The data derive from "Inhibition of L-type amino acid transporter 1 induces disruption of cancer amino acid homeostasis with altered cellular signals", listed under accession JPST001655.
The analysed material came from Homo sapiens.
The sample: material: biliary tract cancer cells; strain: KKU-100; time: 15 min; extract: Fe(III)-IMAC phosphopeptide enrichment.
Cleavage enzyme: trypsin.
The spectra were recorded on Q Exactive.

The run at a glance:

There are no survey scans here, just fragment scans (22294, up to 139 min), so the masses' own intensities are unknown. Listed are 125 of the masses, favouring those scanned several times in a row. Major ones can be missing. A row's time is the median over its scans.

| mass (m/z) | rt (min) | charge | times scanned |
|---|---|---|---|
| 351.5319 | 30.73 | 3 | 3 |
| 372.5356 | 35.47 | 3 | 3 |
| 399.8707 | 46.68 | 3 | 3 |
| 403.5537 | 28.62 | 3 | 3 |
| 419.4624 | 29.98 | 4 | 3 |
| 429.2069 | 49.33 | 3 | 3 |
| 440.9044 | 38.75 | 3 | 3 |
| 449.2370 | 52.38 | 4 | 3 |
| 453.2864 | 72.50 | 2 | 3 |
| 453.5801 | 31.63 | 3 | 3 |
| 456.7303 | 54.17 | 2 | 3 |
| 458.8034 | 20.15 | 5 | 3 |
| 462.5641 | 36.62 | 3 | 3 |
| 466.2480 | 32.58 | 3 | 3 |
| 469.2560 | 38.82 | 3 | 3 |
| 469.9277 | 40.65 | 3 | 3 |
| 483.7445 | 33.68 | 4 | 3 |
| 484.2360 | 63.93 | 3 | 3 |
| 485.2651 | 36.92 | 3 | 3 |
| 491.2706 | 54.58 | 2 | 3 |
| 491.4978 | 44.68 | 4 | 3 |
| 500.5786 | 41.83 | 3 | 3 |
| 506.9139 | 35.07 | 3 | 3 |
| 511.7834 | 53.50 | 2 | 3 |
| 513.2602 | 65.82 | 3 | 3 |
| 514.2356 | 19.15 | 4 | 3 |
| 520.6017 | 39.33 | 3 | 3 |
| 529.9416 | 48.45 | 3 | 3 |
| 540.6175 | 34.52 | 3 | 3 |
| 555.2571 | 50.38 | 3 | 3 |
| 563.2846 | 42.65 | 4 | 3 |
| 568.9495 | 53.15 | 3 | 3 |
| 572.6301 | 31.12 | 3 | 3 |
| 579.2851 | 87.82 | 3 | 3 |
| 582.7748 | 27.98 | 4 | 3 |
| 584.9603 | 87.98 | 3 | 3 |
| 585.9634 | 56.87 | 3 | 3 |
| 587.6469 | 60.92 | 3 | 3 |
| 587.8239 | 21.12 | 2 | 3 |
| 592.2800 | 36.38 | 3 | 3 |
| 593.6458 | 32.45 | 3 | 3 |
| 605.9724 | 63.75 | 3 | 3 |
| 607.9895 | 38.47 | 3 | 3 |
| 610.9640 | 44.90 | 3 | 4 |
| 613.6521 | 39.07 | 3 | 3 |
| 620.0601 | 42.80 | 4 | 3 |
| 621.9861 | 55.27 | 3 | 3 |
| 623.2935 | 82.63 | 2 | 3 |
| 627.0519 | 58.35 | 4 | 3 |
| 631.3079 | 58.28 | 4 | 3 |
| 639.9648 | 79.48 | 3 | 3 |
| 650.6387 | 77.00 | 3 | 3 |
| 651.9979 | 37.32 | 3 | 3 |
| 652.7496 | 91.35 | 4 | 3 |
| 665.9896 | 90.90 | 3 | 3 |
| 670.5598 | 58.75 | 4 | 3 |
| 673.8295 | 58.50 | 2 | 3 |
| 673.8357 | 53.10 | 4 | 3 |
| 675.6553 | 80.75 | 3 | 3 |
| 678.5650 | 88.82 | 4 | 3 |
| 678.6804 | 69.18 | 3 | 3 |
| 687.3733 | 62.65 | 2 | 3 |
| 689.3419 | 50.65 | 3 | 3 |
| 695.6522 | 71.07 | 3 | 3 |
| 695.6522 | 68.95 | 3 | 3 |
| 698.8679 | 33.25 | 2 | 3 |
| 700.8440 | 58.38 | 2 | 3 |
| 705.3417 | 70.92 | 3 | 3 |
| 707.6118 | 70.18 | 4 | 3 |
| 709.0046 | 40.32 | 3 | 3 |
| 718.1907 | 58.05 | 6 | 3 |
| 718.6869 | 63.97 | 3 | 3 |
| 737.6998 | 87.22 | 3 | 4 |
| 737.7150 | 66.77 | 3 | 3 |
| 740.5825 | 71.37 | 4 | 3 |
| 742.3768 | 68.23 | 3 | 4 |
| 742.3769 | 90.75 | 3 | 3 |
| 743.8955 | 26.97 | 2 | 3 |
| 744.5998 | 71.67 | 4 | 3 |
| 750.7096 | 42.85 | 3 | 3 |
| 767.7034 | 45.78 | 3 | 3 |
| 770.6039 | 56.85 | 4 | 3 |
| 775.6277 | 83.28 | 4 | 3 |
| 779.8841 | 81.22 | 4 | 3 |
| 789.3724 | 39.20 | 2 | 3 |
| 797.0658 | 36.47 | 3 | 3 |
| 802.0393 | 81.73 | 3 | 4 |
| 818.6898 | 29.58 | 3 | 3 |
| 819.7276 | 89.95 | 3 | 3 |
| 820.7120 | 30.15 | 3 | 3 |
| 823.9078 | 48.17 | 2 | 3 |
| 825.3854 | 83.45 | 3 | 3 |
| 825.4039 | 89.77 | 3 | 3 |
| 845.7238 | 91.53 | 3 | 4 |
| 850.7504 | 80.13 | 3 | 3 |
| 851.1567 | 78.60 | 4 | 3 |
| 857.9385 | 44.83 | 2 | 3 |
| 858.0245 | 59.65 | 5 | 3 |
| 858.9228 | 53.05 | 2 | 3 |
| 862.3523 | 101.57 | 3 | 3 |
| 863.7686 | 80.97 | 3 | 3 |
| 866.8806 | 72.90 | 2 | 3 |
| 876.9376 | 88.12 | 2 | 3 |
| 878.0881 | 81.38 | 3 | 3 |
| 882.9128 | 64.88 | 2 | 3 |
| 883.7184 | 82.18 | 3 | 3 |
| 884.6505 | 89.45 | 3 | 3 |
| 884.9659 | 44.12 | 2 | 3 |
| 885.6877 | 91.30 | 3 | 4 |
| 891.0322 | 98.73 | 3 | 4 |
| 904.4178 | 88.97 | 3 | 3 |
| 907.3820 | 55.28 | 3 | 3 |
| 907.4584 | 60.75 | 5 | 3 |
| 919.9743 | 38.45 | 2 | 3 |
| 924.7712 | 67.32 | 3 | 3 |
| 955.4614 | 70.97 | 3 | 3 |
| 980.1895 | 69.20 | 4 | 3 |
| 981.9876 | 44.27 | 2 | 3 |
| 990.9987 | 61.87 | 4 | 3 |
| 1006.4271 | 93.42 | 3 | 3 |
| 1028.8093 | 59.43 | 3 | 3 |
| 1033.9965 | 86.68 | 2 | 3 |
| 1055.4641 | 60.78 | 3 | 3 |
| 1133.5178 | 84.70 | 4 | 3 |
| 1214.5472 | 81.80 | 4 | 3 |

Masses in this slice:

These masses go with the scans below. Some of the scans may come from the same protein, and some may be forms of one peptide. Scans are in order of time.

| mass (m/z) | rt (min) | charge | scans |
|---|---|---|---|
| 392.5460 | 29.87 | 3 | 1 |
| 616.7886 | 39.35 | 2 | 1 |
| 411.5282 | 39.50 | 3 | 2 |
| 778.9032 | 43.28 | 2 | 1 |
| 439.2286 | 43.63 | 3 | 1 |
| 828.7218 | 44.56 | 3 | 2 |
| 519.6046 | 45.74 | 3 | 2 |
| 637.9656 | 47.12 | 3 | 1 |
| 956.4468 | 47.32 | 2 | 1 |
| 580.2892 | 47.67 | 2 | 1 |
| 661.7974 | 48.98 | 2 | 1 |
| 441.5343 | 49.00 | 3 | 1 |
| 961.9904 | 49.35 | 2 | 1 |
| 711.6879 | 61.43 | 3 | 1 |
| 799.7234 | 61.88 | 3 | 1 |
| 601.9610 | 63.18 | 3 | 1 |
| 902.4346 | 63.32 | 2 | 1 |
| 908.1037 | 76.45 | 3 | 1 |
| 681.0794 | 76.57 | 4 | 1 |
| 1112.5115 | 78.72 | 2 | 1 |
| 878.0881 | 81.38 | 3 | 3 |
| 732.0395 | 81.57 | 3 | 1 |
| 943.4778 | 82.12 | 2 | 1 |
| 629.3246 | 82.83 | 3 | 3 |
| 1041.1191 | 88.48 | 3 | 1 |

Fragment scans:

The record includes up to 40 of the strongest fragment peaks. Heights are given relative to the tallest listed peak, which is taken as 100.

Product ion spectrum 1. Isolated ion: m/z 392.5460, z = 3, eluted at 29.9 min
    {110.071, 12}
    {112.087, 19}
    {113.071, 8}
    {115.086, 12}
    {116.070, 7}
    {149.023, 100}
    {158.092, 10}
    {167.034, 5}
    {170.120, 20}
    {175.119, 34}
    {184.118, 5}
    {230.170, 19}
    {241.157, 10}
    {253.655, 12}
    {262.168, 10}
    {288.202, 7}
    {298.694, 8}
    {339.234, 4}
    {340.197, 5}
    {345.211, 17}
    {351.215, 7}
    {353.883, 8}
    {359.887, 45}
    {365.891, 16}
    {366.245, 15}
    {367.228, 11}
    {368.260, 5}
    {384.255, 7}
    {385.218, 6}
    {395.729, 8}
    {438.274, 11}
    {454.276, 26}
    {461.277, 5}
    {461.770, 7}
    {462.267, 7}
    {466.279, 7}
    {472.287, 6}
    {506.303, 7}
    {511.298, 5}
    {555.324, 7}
Best candidate: (tmt)-HRT(ph)PSLR, 70%; else (tmt)-HRTPS(ph)LR, 30%
Protein: Isoform Gamma of Paxillin (PXN, P49023-3)
Marked peaks for the first candidate: 175.119 [y(1)], 288.202 [y(2)], 472.287 [y(4)], 367.228 [b(1)], 184.118 [b(1)^2], 262.168 [b(2)^2], 158.092 [y(1)-17], 454.276 [y(4)-18], 555.324 [y(5)-98], 506.303 [b(2)-17], 253.655 [b(2)-17^2], 395.729 [b(5)-98^2], 339.234 [a(1)], 359.887 [prec-98^3], 110.071 [H immonium], 112.087 [R-17 immonium], 230.170 [cleaved tag]

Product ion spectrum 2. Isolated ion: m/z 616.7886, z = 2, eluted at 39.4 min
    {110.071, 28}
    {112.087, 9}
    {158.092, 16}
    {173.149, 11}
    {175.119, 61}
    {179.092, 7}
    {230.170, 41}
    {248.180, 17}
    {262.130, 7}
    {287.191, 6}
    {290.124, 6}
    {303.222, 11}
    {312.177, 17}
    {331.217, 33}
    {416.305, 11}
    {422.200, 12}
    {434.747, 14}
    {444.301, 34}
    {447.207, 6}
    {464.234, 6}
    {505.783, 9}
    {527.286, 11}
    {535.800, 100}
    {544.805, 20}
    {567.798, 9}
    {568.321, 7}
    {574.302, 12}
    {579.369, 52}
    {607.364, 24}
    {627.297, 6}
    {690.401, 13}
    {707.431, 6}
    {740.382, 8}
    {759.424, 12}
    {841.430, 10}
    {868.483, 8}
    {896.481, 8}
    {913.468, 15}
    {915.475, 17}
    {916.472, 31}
Best candidate: (tmt)-TLYM(ox)S(ph)HR, 98%
Protein: Extended synaptotagmin-1 (ESYT1, Q9BSJ8)
Marked peaks: 175.119 [y(1)], 312.177 [y(2)], 331.217 [b(1)], 444.301 [b(2)], 607.364 [b(3)], 158.092 [y(1)-17], 690.401 [b(4)-64], 303.222 [a(1)], 416.305 [a(2)], 579.369 [a(3)], 567.798 [prec-98^2], 110.071 [H immonium], 112.087 [R-17 immonium], 230.170 [cleaved tag]

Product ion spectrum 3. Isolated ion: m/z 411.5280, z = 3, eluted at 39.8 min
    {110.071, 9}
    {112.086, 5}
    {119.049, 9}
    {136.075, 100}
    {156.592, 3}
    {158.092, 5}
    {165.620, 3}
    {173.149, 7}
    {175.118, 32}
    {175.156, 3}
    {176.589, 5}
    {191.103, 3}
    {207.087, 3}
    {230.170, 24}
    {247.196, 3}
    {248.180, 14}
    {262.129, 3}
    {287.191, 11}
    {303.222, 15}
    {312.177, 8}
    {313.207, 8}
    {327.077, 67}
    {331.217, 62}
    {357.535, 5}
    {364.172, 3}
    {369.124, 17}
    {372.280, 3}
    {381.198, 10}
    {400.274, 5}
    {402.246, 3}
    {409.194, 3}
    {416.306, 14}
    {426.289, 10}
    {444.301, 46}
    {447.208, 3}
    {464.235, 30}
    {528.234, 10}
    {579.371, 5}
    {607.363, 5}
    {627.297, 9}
Same neutral mass as scan 2, at another charge and at about the same time. The peaks in common include that scan's b(1), b(2), b(3), y(1) and y(2).
Best candidate: (tmt)-TLYM(ox)S(ph)HR, 99%
Protein: Extended synaptotagmin-1 (ESYT1, Q9BSJ8)
Marked peaks: 175.118 [y(1)], 312.177 [y(2)], 156.592 [y(2)^2], 331.217 [b(1)], 444.301 [b(2)], 607.363 [b(3)], 158.092 [y(1)-17], 381.198 [y(3)-98], 191.103 [y(3)-98^2], 528.234 [y(4)-98], 426.289 [b(2)-18], 303.222 [a(1)], 416.306 [a(2)], 579.371 [a(3)], 110.071 [H immonium], 112.086 [R-17 immonium], 136.075 [Y immonium], 230.170 [cleaved tag]

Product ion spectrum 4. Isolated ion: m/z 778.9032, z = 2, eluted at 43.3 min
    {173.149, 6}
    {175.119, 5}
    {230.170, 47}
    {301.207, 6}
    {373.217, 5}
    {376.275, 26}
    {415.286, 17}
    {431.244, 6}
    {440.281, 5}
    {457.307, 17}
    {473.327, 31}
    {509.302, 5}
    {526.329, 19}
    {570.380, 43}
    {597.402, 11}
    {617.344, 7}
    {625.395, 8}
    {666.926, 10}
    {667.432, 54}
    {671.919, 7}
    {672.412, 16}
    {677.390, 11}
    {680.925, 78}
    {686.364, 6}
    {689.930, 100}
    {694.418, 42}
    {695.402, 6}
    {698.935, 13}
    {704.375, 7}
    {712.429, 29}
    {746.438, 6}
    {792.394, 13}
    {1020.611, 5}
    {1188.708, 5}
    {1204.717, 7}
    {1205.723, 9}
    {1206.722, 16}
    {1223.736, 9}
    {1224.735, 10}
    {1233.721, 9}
Best candidate: (tmt)-ARS(ph)VS(ph)PPPK(tmt), 99%
Protein: Serine/arginine-rich splicing factor 6 (SRSF6, Q13247)
Marked peaks: 376.275 [y(1)], 473.327 [y(2)], 570.380 [y(3)], 667.432 [y(4)], 301.207 [b(1)], 457.307 [b(2)], 440.281 [b(2)-17], 526.329 [b(3)-98], 625.395 [b(4)-98], 792.394 [b(5)-98], 230.170 [cleaved tag]

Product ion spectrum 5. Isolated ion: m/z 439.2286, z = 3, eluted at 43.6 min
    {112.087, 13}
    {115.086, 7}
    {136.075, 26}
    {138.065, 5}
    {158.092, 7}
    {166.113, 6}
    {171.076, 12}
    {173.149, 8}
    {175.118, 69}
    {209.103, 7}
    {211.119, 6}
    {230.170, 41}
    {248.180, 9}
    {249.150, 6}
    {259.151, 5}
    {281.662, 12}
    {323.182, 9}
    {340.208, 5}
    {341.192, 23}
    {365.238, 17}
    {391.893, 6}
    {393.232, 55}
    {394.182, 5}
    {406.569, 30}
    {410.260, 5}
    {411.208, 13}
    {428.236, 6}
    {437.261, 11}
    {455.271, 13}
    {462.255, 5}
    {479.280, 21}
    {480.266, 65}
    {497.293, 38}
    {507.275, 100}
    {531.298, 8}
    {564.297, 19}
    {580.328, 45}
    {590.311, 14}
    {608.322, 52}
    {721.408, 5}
Best candidate: (tmt)-YNTLPS(ph)RR, 99%
Protein: Formin-like protein 2 (FMNL2, Q96PY5)
Marked peaks: 175.118 [y(1)], 166.113 [y(2)^2], 393.232 [b(1)], 507.275 [b(2)], 608.322 [b(3)], 721.408 [b(4)], 158.092 [y(1)-17], 497.293 [y(4)-98], 249.150 [y(4)-98^2], 590.311 [b(3)-18], 365.238 [a(1)], 479.280 [a(2)], 580.328 [a(3)], 406.569 [prec-98^3], 112.087 [R-17 immonium], 136.075 [Y immonium], 230.170 [cleaved tag]

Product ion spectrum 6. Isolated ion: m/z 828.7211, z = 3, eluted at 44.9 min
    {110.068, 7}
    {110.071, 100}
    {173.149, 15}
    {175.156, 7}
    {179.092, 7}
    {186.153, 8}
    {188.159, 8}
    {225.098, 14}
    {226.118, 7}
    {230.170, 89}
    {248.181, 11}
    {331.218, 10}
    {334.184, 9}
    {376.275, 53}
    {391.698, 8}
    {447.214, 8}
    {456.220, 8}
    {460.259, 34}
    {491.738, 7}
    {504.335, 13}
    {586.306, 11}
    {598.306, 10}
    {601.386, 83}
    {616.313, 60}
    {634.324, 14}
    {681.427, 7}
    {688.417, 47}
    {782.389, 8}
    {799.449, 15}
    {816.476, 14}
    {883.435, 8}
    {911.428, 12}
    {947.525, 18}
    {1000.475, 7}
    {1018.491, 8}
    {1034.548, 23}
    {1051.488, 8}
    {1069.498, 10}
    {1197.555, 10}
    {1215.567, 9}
Best candidate: (tmt)-TESSPSEAS(ph)QHSMQSPQK(tmt), 50%; else (tmt)-TESSPS(ph)EASQHSMQSPQK(tmt), 40%; else (tmt)-TESS(ph)PSEASQHSMQSPQK(tmt), 5%
Protein: Sex comb on midleg-like protein 2 (SCML2, Q9UQR0)
Marked peaks for the first candidate: 376.275 [y(1)], 504.335 [y(2)], 601.386 [y(3)], 688.417 [y(4)], 816.476 [y(5)], 947.525 [y(6)], 1034.548 [y(7)], 586.306 [y(8)^2], 331.218 [b(1)], 460.259 [b(2)], 634.324 [b(4)], 1018.491 [b(8)], 799.449 [y(5)-17], 616.313 [b(4)-18], 1000.475 [b(8)-18], 1215.567 [b(10)-98], 225.098 [internal HS], 226.118 [internal PQ], 110.071 [H immonium], 230.170 [cleaved tag]

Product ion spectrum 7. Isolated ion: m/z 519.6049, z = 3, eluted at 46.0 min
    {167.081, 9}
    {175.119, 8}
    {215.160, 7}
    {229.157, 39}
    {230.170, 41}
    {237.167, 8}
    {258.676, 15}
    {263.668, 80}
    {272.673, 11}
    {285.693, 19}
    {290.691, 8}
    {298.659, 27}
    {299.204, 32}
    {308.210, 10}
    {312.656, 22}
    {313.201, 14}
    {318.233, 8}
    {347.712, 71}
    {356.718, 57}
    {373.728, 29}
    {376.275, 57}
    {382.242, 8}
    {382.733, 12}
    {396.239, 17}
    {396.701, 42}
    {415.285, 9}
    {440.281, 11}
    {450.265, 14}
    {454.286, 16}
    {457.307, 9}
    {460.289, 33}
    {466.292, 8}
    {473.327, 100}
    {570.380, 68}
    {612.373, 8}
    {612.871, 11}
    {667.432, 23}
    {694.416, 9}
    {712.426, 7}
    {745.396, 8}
The same neutral mass as scan 4, at another charge, but 3 min later. Recurring here: scan 4's b(2), y(1), y(2), y(3) and y(4).
Best candidate: (tmt)-ARS(ph)VS(ph)PPPK(tmt), 99%
Protein: Serine/arginine-rich splicing factor 6 (SRSF6, Q13247)
Marked peaks: 376.275 [y(1)], 473.327 [y(2)], 237.167 [y(2)^2], 570.380 [y(3)], 285.693 [y(3)^2], 667.432 [y(4)], 457.307 [b(2)], 229.157 [b(2)^2], 312.656 [b(3)^2], 440.281 [b(2)-17], 263.668 [b(3)-98^2], 313.201 [b(4)-98^2], 396.701 [b(5)-98^2], 230.170 [cleaved tag]

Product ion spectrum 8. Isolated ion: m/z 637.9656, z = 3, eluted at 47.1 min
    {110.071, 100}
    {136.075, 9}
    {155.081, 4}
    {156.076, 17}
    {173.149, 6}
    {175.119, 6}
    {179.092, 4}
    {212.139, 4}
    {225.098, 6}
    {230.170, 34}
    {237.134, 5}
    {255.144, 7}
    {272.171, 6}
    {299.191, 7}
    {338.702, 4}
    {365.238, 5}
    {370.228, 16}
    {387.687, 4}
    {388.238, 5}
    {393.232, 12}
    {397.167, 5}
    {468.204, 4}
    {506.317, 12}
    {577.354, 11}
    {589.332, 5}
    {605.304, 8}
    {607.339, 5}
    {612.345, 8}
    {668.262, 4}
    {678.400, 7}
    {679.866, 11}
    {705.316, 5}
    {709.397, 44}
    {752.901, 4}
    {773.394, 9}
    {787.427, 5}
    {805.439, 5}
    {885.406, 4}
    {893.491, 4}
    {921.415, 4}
Best candidate: (tmt)-YLATSQPRPDSSGS(ph)H, 55%; else (tmt)-YLATSQPRPDSS(ph)GSH, 20%; else (tmt)-YLATSQPRPDS(ph)SGSH, 20%
Protein: Protein tweety homolog 3 (TTYH3, Q9C0H2)
Marked peaks for the first candidate: 156.076 [y(1)], 668.262 [y(12)^2], 393.232 [b(1)], 506.317 [b(2)], 577.354 [b(3)], 678.400 [b(4)], 893.491 [b(6)], 679.866 [b(10)^2], 225.098 [y(2)-98], 921.415 [y(9)-98], 365.238 [a(1)], 605.304 [prec-98^3], 110.071 [H immonium], 136.075 [Y immonium], 230.170 [cleaved tag]

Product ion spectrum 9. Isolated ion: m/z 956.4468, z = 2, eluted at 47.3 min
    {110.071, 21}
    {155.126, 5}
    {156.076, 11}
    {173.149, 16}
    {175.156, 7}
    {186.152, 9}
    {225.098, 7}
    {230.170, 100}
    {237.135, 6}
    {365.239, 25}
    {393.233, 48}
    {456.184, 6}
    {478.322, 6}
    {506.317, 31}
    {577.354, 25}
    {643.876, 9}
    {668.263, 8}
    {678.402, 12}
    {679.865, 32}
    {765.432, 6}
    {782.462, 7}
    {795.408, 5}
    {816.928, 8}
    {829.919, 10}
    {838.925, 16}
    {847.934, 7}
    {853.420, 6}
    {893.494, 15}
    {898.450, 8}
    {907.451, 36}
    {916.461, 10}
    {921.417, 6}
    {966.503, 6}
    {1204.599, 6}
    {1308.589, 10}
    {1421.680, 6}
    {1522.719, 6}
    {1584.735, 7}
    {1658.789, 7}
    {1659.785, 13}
Best candidate: (tmt)-YLATSQPRPDSSGS(ph)H, 90%; else (tmt)-YLATSQPRPDS(ph)SGSH, 5%
Protein: Protein tweety homolog 3 (TTYH3, Q9C0H2)
Marked peaks for the first candidate: 156.076 [y(1)], 668.263 [y(12)^2], 393.233 [b(1)], 506.317 [b(2)], 577.354 [b(3)], 678.402 [b(4)], 765.432 [b(5)], 893.494 [b(6)], 679.865 [b(10)^2], 795.408 [b(13)^2], 225.098 [y(2)-98], 456.184 [y(5)-98], 921.417 [y(9)-98], 1308.589 [y(13)-98], 1421.680 [y(14)-98], 829.919 [b(14)-98^2], 365.239 [a(1)], 478.322 [a(2)], 907.451 [prec-98^2], 110.071 [H immonium], 230.170 [cleaved tag]

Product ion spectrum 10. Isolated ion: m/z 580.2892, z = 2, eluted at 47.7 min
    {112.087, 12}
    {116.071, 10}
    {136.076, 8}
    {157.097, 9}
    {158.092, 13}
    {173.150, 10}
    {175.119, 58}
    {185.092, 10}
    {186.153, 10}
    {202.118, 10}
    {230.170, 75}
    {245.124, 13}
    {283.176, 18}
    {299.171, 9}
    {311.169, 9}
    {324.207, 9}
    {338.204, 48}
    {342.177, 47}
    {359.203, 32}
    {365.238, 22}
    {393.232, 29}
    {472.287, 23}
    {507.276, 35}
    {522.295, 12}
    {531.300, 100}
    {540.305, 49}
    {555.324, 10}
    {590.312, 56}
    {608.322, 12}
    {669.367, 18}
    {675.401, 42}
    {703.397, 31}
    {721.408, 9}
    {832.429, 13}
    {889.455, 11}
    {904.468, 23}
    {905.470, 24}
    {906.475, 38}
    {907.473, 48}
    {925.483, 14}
Compared with scan 5, the neutral mass is about 156.10 Da lighter. The peaks in common include that scan's b(1), b(2) and y(1).
Best candidate: (tmt)-YNT(ph)LPSR, 99%
Protein: Formin-like protein 2 (FMNL2, Q96PY5)
Marked peaks: 175.119 [y(1)], 359.203 [y(3)], 472.287 [y(4)], 393.232 [b(1)], 507.276 [b(2)], 158.092 [y(1)-17], 245.124 [y(2)-17], 342.177 [y(3)-17], 555.324 [y(5)-98], 669.367 [y(6)-98], 590.312 [b(3)-98], 703.397 [b(4)-98], 365.238 [a(1)], 531.300 [prec-98^2], 157.097 [internal PS-28], 185.092 [internal PS], 112.087 [R-17 immonium], 136.076 [Y immonium], 230.170 [cleaved tag]

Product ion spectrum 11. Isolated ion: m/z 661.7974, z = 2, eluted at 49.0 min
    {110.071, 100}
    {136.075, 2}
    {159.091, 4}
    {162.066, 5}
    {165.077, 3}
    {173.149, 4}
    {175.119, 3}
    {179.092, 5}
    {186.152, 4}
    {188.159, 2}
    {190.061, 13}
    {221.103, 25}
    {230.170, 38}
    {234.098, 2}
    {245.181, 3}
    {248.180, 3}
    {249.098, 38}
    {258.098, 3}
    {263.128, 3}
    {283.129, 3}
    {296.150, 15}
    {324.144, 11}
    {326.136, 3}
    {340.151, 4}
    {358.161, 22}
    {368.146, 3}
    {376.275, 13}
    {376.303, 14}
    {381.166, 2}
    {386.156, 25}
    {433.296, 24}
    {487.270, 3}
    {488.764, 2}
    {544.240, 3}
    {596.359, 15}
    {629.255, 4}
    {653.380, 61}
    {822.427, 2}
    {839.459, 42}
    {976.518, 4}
Best candidate: (ac)-S(ph)HHWGYGK(tmt), 99%
Protein: Carbonic anhydrase 2 (CA2, P00918)
Marked peaks: 376.275 [y(1)], 433.296 [y(2)], 596.359 [y(3)], 653.380 [y(4)], 839.459 [y(5)], 976.518 [y(6)], 488.764 [y(6)^2], 822.427 [y(5)-17], 249.098 [b(2)-98], 386.156 [b(3)-98], 629.255 [b(5)-98], 296.150 [internal HW-28], 324.144 [internal HW], 381.166 [internal HWG], 110.071 [H immonium], 136.075 [Y immonium], 159.091 [W immonium], 230.170 [cleaved tag]

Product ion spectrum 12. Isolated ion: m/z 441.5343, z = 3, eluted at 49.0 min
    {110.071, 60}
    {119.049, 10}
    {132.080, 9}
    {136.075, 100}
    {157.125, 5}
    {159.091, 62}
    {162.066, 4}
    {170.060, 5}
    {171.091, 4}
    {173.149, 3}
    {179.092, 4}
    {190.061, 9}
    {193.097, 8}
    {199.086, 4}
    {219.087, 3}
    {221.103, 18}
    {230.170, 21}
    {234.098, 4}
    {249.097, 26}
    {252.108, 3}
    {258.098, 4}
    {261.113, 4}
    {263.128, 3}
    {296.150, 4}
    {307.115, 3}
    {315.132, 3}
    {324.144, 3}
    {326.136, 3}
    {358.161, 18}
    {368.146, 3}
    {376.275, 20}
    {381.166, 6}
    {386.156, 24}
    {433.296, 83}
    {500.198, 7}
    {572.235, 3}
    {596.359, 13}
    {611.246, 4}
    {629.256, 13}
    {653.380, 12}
The same neutral mass as scan 11, at another charge and at about the same time. Recurring here: that scan's y(1), y(2), y(3) and y(4).
Best candidate: (ac)-S(ph)HHWGYGK(tmt), 99%
Protein: Carbonic anhydrase 2 (CA2, P00918)
Marked peaks: 376.275 [y(1)], 433.296 [y(2)], 596.359 [y(3)], 653.380 [y(4)], 249.097 [b(2)-98], 386.156 [b(3)-98], 572.235 [b(4)-98], 629.256 [b(5)-98], 315.132 [b(5)-98^2], 296.150 [internal HW-28], 324.144 [internal HW], 381.166 [internal HWG], 110.071 [H immonium], 136.075 [Y immonium], 159.091 [W immonium], 230.170 [cleaved tag]

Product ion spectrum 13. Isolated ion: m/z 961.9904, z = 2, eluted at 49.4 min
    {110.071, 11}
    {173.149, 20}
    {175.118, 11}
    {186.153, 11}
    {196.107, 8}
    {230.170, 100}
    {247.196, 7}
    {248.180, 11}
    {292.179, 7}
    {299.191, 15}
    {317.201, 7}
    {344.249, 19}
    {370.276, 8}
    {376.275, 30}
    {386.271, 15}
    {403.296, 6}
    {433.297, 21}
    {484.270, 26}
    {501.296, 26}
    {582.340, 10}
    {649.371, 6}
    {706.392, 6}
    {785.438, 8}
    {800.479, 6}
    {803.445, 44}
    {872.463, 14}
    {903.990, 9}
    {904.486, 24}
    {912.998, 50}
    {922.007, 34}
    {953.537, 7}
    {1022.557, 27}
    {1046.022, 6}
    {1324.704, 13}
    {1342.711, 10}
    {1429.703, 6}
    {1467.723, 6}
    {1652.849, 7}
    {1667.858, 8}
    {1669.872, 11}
Best candidate: (tmt)-RDPLQNS(ph)PGSEGK(tmt), 99%
Protein: Protein Jade-1 (JADE1, Q6IE81)
Marked peaks: 376.275 [y(1)], 433.297 [y(2)], 649.371 [y(4)], 706.392 [y(5)], 803.445 [y(6)], 386.271 [b(1)], 501.296 [b(2)], 953.537 [b(6)], 785.438 [y(6)-18], 872.463 [y(7)-98], 1324.704 [y(11)-98], 484.270 [b(2)-17], 1022.557 [b(7)-98], 912.998 [prec-98^2], 230.170 [cleaved tag]

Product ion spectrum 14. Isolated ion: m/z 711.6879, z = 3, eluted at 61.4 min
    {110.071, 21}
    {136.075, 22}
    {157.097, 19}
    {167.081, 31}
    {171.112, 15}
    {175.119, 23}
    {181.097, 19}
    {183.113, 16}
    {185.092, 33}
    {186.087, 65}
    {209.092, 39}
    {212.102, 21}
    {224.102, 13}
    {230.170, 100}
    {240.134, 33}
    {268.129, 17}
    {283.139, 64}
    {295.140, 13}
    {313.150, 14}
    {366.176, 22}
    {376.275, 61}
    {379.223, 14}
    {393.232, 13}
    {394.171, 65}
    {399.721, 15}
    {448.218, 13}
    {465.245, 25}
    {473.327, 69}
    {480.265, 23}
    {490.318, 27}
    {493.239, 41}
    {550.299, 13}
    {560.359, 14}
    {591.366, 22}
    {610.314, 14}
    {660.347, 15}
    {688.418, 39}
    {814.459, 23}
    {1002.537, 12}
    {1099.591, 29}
Best candidate: no reliable match

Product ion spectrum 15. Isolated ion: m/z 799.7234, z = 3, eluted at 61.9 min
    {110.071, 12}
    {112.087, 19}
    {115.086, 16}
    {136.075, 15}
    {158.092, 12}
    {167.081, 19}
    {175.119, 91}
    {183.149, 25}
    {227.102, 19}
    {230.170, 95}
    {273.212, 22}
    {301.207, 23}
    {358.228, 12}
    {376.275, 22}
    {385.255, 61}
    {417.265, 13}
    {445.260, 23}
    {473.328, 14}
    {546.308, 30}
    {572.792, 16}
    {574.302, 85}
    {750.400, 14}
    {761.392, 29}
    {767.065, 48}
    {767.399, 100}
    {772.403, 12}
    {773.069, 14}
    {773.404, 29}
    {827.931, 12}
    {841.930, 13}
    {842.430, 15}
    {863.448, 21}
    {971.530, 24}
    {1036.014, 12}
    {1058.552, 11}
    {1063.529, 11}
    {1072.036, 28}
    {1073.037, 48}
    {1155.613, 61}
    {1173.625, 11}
Best candidate: (tmt)-AGSEPETSRPSPLGSYS(ph)PIR, 95%
Protein: AP-4 complex accessory subunit RUSC2 (RUSC2, Q8N2Y8)
Marked peaks: 175.119 [y(1)], 385.255 [y(3)], 301.207 [b(1)], 358.228 [b(2)], 445.260 [b(3)], 574.302 [b(4)], 572.792 [b(9)^2], 841.930 [b(15)^2], 158.092 [y(1)-17], 761.392 [y(7)-98], 971.530 [y(9)-98], 1058.552 [y(10)-98], 1155.613 [y(11)-98], 750.400 [y(14)-98^2], 863.448 [y(16)-98^2], 273.212 [a(1)], 417.265 [a(3)], 546.308 [a(4)], 767.065 [prec-98^3], 227.102 [internal EP], 112.087 [R-17 immonium], 136.075 [Y immonium], 230.170 [cleaved tag], 767.399 [prec-98^3 13C], 842.430 [b(15)^2 13C]

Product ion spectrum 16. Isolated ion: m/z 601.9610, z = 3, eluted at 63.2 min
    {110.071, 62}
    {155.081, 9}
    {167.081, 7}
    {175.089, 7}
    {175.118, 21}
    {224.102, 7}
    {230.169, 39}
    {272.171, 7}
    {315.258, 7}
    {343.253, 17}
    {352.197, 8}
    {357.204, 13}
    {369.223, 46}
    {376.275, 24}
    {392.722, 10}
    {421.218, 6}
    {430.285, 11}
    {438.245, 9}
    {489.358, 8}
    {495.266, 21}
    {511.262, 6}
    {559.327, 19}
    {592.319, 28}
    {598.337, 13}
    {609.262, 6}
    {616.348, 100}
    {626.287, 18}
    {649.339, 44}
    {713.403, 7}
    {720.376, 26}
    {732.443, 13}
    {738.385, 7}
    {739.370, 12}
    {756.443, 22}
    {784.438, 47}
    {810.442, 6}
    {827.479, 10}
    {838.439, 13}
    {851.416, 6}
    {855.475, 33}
Best candidate: (tmt)-LSEGPAAMAGPGS(ph)PPR, 99%
Protein: AP-4 complex accessory subunit RUSC2 (RUSC2, Q8N2Y8)
Marked peaks: 175.118 [y(1)], 272.171 [y(2)], 369.223 [y(3)], 343.253 [b(1)], 430.285 [b(2)], 559.327 [b(3)], 616.348 [b(4)], 713.403 [b(5)], 784.438 [b(6)], 855.475 [b(7)], 352.197 [y(3)-17], 438.245 [y(4)-98], 495.266 [y(5)-98], 592.319 [y(6)-98], 649.339 [y(7)-98], 720.376 [y(8)-98], 851.416 [y(9)-98], 598.337 [b(4)-18], 315.258 [a(1)], 756.443 [a(6)], 827.479 [a(7)], 155.081 [internal GP], 230.169 [cleaved tag]

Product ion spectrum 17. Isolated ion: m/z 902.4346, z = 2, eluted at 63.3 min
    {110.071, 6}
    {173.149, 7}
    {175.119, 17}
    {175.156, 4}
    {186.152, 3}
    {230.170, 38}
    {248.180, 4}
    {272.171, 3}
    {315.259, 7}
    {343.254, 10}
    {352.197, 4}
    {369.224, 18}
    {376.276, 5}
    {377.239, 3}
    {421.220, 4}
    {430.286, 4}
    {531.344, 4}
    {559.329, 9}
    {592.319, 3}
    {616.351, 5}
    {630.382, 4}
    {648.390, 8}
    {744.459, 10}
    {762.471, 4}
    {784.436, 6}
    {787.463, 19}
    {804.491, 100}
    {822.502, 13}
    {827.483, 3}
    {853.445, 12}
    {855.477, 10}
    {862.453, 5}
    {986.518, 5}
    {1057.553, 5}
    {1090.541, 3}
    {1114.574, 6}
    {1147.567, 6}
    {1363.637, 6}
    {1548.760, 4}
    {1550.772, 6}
Same neutral mass as scan 16, at another charge and at about the same time. Recurring here: scan 16's b(2), b(3), b(4), b(6), b(7), y(1), y(2) and y(3).
Best candidate: (tmt)-LSEGPAAMAGPGS(ph)PPR, 99%
Protein: AP-4 complex accessory subunit RUSC2 (RUSC2, Q8N2Y8)
Marked peaks: 175.119 [y(1)], 272.171 [y(2)], 369.224 [y(3)], 343.254 [b(1)], 430.286 [b(2)], 559.329 [b(3)], 616.351 [b(4)], 784.436 [b(6)], 855.477 [b(7)], 986.518 [b(8)], 1057.553 [b(9)], 1114.574 [b(10)], 352.197 [y(3)-17], 592.319 [y(6)-98], 1090.541 [y(12)-98], 1147.567 [y(13)-98], 1363.637 [y(15)-98], 315.259 [a(1)], 827.483 [a(7)], 853.445 [prec-98^2], 230.170 [cleaved tag]

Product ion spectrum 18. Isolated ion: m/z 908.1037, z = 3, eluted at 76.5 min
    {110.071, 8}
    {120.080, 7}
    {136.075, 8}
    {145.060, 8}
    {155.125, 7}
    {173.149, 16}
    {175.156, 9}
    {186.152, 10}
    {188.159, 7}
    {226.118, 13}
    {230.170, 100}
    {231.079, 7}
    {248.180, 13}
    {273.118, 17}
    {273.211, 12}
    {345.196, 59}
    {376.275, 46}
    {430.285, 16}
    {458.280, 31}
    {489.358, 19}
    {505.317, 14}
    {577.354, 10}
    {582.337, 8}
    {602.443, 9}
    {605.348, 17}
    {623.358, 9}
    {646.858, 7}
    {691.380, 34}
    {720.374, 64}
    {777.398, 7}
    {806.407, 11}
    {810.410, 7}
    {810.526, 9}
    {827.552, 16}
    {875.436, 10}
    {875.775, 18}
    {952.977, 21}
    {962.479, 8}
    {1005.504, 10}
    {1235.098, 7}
Best candidate: (tmt)-DLFN(deam)GLDS(ph)EEEK(tmt)DGEEK(tmt), 90%
Protein: LysM and putative peptidoglycan-binding domain-containing protein 1 (LYSMD1, Q96S90)
Marked peaks: 376.275 [y(1)], 505.317 [y(2)], 691.380 [y(4)], 806.407 [y(5)], 582.337 [y(6)^2], 646.858 [y(7)^2], 345.196 [b(1)], 458.280 [b(2)], 605.348 [b(3)], 720.374 [b(4)], 777.398 [b(5)], 1005.504 [b(7)], 810.410 [y(10)-98^2], 952.977 [y(13)-98^2], 430.285 [a(2)], 577.354 [a(3)], 875.436 [prec-98^3], 120.080 [F immonium], 230.170 [cleaved tag], 875.775 [prec-98^3 13C]

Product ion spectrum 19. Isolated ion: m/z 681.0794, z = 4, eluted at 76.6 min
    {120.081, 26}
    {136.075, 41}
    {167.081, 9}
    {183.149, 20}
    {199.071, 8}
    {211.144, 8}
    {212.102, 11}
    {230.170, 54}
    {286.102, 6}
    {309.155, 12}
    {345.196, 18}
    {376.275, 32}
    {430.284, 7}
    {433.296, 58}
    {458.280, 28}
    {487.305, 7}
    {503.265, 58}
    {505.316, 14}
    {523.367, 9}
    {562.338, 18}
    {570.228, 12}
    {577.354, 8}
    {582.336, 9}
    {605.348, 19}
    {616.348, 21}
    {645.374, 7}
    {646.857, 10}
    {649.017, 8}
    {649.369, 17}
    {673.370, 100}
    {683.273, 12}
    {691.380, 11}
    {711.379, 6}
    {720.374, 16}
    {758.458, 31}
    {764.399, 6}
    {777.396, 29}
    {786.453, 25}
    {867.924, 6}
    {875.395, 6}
Relative to scan 18, the neutral mass is about 1.00 Da lighter. Shared peaks include that scan's b(1), b(2), b(3), y(1), y(2), y(4), y(6)^2 and y(7)^2.
Best candidate: (tmt)-DLFNGLDS(ph)EEEK(tmt)DGEEK(tmt), 90%
Protein: LysM and putative peptidoglycan-binding domain-containing protein 1 (LYSMD1, Q96S90)
Marked peaks: 376.275 [y(1)], 505.316 [y(2)], 691.380 [y(4)], 582.336 [y(6)^2], 646.857 [y(7)^2], 711.379 [y(8)^2], 345.196 [b(1)], 458.280 [b(2)], 605.348 [b(3)], 487.305 [y(2)-18], 616.348 [y(3)-18], 673.370 [y(4)-18], 867.924 [y(11)-98^2], 430.284 [a(2)], 577.354 [a(3)], 120.081 [F immonium], 230.170 [cleaved tag]

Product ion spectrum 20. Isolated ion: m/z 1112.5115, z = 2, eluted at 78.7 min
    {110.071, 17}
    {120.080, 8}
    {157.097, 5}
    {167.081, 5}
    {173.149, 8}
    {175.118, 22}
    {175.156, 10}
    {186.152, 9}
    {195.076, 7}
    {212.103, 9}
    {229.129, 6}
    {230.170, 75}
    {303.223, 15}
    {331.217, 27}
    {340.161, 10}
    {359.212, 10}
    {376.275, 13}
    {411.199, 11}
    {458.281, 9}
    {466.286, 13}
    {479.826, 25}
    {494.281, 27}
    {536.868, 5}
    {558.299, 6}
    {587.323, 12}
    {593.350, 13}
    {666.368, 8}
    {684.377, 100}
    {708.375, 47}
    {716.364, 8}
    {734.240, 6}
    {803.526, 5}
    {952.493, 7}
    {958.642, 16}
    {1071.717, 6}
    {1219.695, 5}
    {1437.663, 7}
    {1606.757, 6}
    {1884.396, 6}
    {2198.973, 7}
Best candidate: (tmt)-TYVDPFTY(ph)EDPNQAVR, 60%; else (tmt)-TYVDPFT(ph)YEDPNQAVR, 40%
Protein: Ephrin type-A receptor 4 (EPHA4, P54764)
Marked peaks for the first candidate: 175.118 [y(1)], 587.323 [y(5)], 684.377 [y(6)], 331.217 [b(1)], 494.281 [b(2)], 593.350 [b(3)], 708.375 [b(4)], 952.493 [b(6)], 303.223 [a(1)], 466.286 [a(2)], 212.103 [internal PN], 340.161 [internal PNQ], 411.199 [internal PNQA], 120.080 [F immonium], 230.170 [cleaved tag]

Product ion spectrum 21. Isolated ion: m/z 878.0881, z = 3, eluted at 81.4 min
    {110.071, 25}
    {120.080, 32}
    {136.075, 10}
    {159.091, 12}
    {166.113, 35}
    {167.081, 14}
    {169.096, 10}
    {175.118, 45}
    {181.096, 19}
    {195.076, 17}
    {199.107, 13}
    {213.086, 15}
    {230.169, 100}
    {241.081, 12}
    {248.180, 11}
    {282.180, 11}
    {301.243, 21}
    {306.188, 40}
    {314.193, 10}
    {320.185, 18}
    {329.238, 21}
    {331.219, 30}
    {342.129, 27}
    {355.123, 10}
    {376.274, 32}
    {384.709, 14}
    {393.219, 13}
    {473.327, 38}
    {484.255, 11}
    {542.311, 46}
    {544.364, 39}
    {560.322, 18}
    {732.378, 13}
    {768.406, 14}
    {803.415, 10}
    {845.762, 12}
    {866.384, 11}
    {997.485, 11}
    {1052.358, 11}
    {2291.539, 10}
Best candidate: no reliable match

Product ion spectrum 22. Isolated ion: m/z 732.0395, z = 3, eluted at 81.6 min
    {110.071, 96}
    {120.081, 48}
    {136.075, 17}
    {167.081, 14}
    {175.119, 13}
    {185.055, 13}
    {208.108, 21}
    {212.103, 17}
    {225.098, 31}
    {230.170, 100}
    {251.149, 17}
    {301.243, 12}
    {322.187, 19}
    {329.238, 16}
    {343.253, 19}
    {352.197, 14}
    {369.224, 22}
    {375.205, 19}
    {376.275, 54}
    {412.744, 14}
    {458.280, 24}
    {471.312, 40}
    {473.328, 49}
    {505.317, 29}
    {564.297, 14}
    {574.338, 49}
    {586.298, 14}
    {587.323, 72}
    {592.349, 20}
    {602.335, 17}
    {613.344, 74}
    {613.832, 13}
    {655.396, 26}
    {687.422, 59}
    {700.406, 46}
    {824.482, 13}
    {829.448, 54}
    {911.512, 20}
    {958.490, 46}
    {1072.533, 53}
Best candidate: (tmt)-VEELEENISHLS(ph)EK(tmt), 99%
Protein: Formin-like protein 2 (FMNL2, Q96PY5)
Marked peaks: 376.275 [y(1)], 505.317 [y(2)], 329.238 [b(1)], 458.280 [b(2)], 587.323 [b(3)], 700.406 [b(4)], 829.448 [b(5)], 958.490 [b(6)], 1072.533 [b(7)], 574.338 [y(3)-98], 687.422 [y(4)-98], 824.482 [y(5)-98], 412.744 [y(5)-98^2], 911.512 [y(6)-98], 301.243 [a(1)], 225.098 [internal SH], 251.149 [internal HL], 110.071 [H immonium], 230.170 [cleaved tag]

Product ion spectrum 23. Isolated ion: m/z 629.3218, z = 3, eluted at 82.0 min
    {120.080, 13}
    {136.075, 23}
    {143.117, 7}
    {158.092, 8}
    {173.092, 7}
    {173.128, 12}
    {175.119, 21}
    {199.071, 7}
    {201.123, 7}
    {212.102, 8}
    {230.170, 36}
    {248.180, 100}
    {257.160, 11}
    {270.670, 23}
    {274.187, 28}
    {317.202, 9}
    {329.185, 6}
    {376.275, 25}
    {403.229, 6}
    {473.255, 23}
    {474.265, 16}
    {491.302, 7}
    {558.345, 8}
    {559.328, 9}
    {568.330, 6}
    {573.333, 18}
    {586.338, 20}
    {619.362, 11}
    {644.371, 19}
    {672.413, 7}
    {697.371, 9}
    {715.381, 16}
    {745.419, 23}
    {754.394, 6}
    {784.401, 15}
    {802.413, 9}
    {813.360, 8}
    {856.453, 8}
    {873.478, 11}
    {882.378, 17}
Best candidate: (tmt)-SSS(ph)LESLQTAVAEVR, 55%; else (tmt)-SS(ph)SLESLQTAVAEVR, 45%
Protein: Partitioning defective 3 homolog B (PARD3B, Q8TEW8)
Marked peaks for the first candidate: 175.119 [y(1)], 274.187 [y(2)], 403.229 [y(3)], 474.265 [y(4)], 573.333 [y(5)], 644.371 [y(6)], 745.419 [y(7)], 873.478 [y(8)], 317.202 [b(1)], 813.360 [b(5)], 158.092 [y(1)-17], 257.160 [y(2)-17], 856.453 [y(8)-17], 473.255 [b(3)-98], 586.338 [b(4)-98], 715.381 [b(5)-98], 802.413 [b(6)-98], 882.378 [b(6)-18], 173.092 [internal TA], 173.128 [internal SL-28], 201.123 [internal SL], 230.170 [cleaved tag]

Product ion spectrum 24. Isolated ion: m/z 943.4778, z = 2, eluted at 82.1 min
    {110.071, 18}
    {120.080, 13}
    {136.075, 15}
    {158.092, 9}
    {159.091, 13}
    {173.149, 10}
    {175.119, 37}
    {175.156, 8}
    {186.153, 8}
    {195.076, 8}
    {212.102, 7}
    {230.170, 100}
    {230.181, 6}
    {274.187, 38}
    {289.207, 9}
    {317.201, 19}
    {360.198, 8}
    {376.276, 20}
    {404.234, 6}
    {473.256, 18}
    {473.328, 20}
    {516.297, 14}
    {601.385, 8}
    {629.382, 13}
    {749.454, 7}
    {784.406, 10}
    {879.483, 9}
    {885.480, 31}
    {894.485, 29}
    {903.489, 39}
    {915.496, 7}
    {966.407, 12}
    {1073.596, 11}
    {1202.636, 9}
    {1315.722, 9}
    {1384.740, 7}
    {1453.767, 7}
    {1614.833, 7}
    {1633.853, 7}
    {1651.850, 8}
Best candidate: (tmt)-SSS(ph)LESLQTAVAEVR, 98%
Protein: Partitioning defective 3 homolog B (PARD3B, Q8TEW8)
Marked peaks: 175.119 [y(1)], 274.187 [y(2)], 1073.596 [y(10)], 1202.636 [y(11)], 1315.722 [y(12)], 317.201 [b(1)], 404.234 [b(2)], 158.092 [y(1)-17], 1384.740 [y(13)-98], 473.256 [b(3)-98], 915.496 [b(7)-98], 289.207 [a(1)], 894.485 [prec-98^2], 230.170 [cleaved tag]

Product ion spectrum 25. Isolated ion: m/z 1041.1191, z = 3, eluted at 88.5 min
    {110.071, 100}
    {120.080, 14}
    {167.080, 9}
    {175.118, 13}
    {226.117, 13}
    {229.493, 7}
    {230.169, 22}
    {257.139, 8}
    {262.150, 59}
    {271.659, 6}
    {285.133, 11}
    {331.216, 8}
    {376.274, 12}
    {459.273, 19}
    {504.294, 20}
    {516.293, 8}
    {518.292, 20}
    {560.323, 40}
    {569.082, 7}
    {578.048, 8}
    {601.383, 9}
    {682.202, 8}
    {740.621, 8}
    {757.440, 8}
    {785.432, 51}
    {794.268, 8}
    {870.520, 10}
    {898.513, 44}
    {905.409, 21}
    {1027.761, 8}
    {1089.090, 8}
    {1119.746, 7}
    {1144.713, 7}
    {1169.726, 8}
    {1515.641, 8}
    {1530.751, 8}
Best candidate: (tmt)-TQTPQLHFLDT(ph)DDEVS(ph)PTSWGDSR, 85%; else another sequence or form, 15%
Protein: Telomerase-binding protein EST1A (SMG6, Q86US8)
Marked peaks: 175.118 [y(1)], 262.150 [y(2)], 905.409 [y(8)], 331.216 [b(1)], 459.273 [b(2)], 560.323 [b(3)], 785.432 [b(5)], 898.513 [b(6)], 518.292 [b(7)^2], 757.440 [a(5)], 870.520 [a(6)], 226.117 [internal PQ], 257.139 [internal HF-28], 285.133 [internal HF], 110.071 [H immonium], 120.080 [F immonium], 230.169 [cleaved tag]

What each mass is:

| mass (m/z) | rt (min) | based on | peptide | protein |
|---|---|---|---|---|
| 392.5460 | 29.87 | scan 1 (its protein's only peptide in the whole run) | (tmt)-HRT(ph)PSLR (site uncertain) | PXN (rests on one peptide) |
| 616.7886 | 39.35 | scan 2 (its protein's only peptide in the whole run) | (tmt)-TLYM(ox)S(ph)HR | ESYT1 (rests on one peptide) |
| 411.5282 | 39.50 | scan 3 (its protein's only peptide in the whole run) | (tmt)-TLYM(ox)S(ph)HR | ESYT1 (rests on one peptide) |
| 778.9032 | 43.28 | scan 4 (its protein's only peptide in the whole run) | (tmt)-ARS(ph)VS(ph)PPPK(tmt) | SRSF6 (rests on one peptide) |
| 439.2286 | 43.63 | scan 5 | (tmt)-YNTLPS(ph)RR | FMNL2 |
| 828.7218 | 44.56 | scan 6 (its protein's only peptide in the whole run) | (tmt)-TESSPSEAS(ph)QHSMQSPQK(tmt) (site uncertain) | SCML2 (rests on one peptide) |
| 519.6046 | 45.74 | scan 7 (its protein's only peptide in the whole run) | (tmt)-ARS(ph)VS(ph)PPPK(tmt) | SRSF6 (rests on one peptide) |
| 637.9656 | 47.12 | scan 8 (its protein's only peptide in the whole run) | (tmt)-YLATSQPRPDSSGS(ph)H (site uncertain) | TTYH3 (rests on one peptide) |
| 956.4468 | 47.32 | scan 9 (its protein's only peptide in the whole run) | (tmt)-YLATSQPRPDSSGS(ph)H (site uncertain) | TTYH3 (rests on one peptide) |
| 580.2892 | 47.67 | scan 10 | (tmt)-YNT(ph)LPSR | FMNL2 |
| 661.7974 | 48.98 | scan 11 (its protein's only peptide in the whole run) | (ac)-S(ph)HHWGYGK(tmt) | CA2 (rests on one peptide) |
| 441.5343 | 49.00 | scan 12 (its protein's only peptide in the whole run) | (ac)-S(ph)HHWGYGK(tmt) | CA2 (rests on one peptide) |
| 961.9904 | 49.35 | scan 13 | (tmt)-RDPLQNS(ph)PGSEGK(tmt) | JADE1 |
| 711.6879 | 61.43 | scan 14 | unknown | - |
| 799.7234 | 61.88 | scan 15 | (tmt)-AGSEPETSRPSPLGSYS(ph)PIR | RUSC2 |
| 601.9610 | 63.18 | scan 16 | (tmt)-LSEGPAAMAGPGS(ph)PPR | RUSC2 |
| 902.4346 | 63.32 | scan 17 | (tmt)-LSEGPAAMAGPGS(ph)PPR | RUSC2 |
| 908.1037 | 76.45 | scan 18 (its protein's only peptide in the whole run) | (tmt)-DLFN(deam)GLDS(ph)EEEK(tmt)DGEEK(tmt) | LYSMD1 (rests on one peptide) |
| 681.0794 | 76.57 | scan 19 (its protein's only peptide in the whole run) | (tmt)-DLFNGLDS(ph)EEEK(tmt)DGEEK(tmt) | LYSMD1 (rests on one peptide) |
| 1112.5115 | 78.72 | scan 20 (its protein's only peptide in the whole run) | (tmt)-TYVDPFTY(ph)EDPNQAVR (site uncertain) | EPHA4 (rests on one peptide) |
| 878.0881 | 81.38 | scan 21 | unknown | - |
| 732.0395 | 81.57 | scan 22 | (tmt)-VEELEENISHLS(ph)EK(tmt) | FMNL2 |
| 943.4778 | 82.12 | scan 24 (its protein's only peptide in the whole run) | (tmt)-SSS(ph)LESLQTAVAEVR | PARD3B (rests on one peptide) |
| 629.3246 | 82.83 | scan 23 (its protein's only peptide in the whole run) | (tmt)-SSS(ph)LESLQTAVAEVR (site uncertain) | PARD3B (rests on one peptide) |
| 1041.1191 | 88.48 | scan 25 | (tmt)-TQTPQLHFLDT(ph)DDEVS(ph)PTSWGDSR | SMG6 |

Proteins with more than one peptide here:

- Scans 5, 10 and 22: 3 peptides of Formin-like protein 2 (FMNL2, Q96PY5). These scans cover residues 200-207 and 395-408 of its 1086 residues.
- Scans 15, 16 and 17: 2 peptides of AP-4 complex accessory subunit RUSC2 (RUSC2, Q8N2Y8). These scans cover residues 524-539 and 765-784 of its 1516 residues.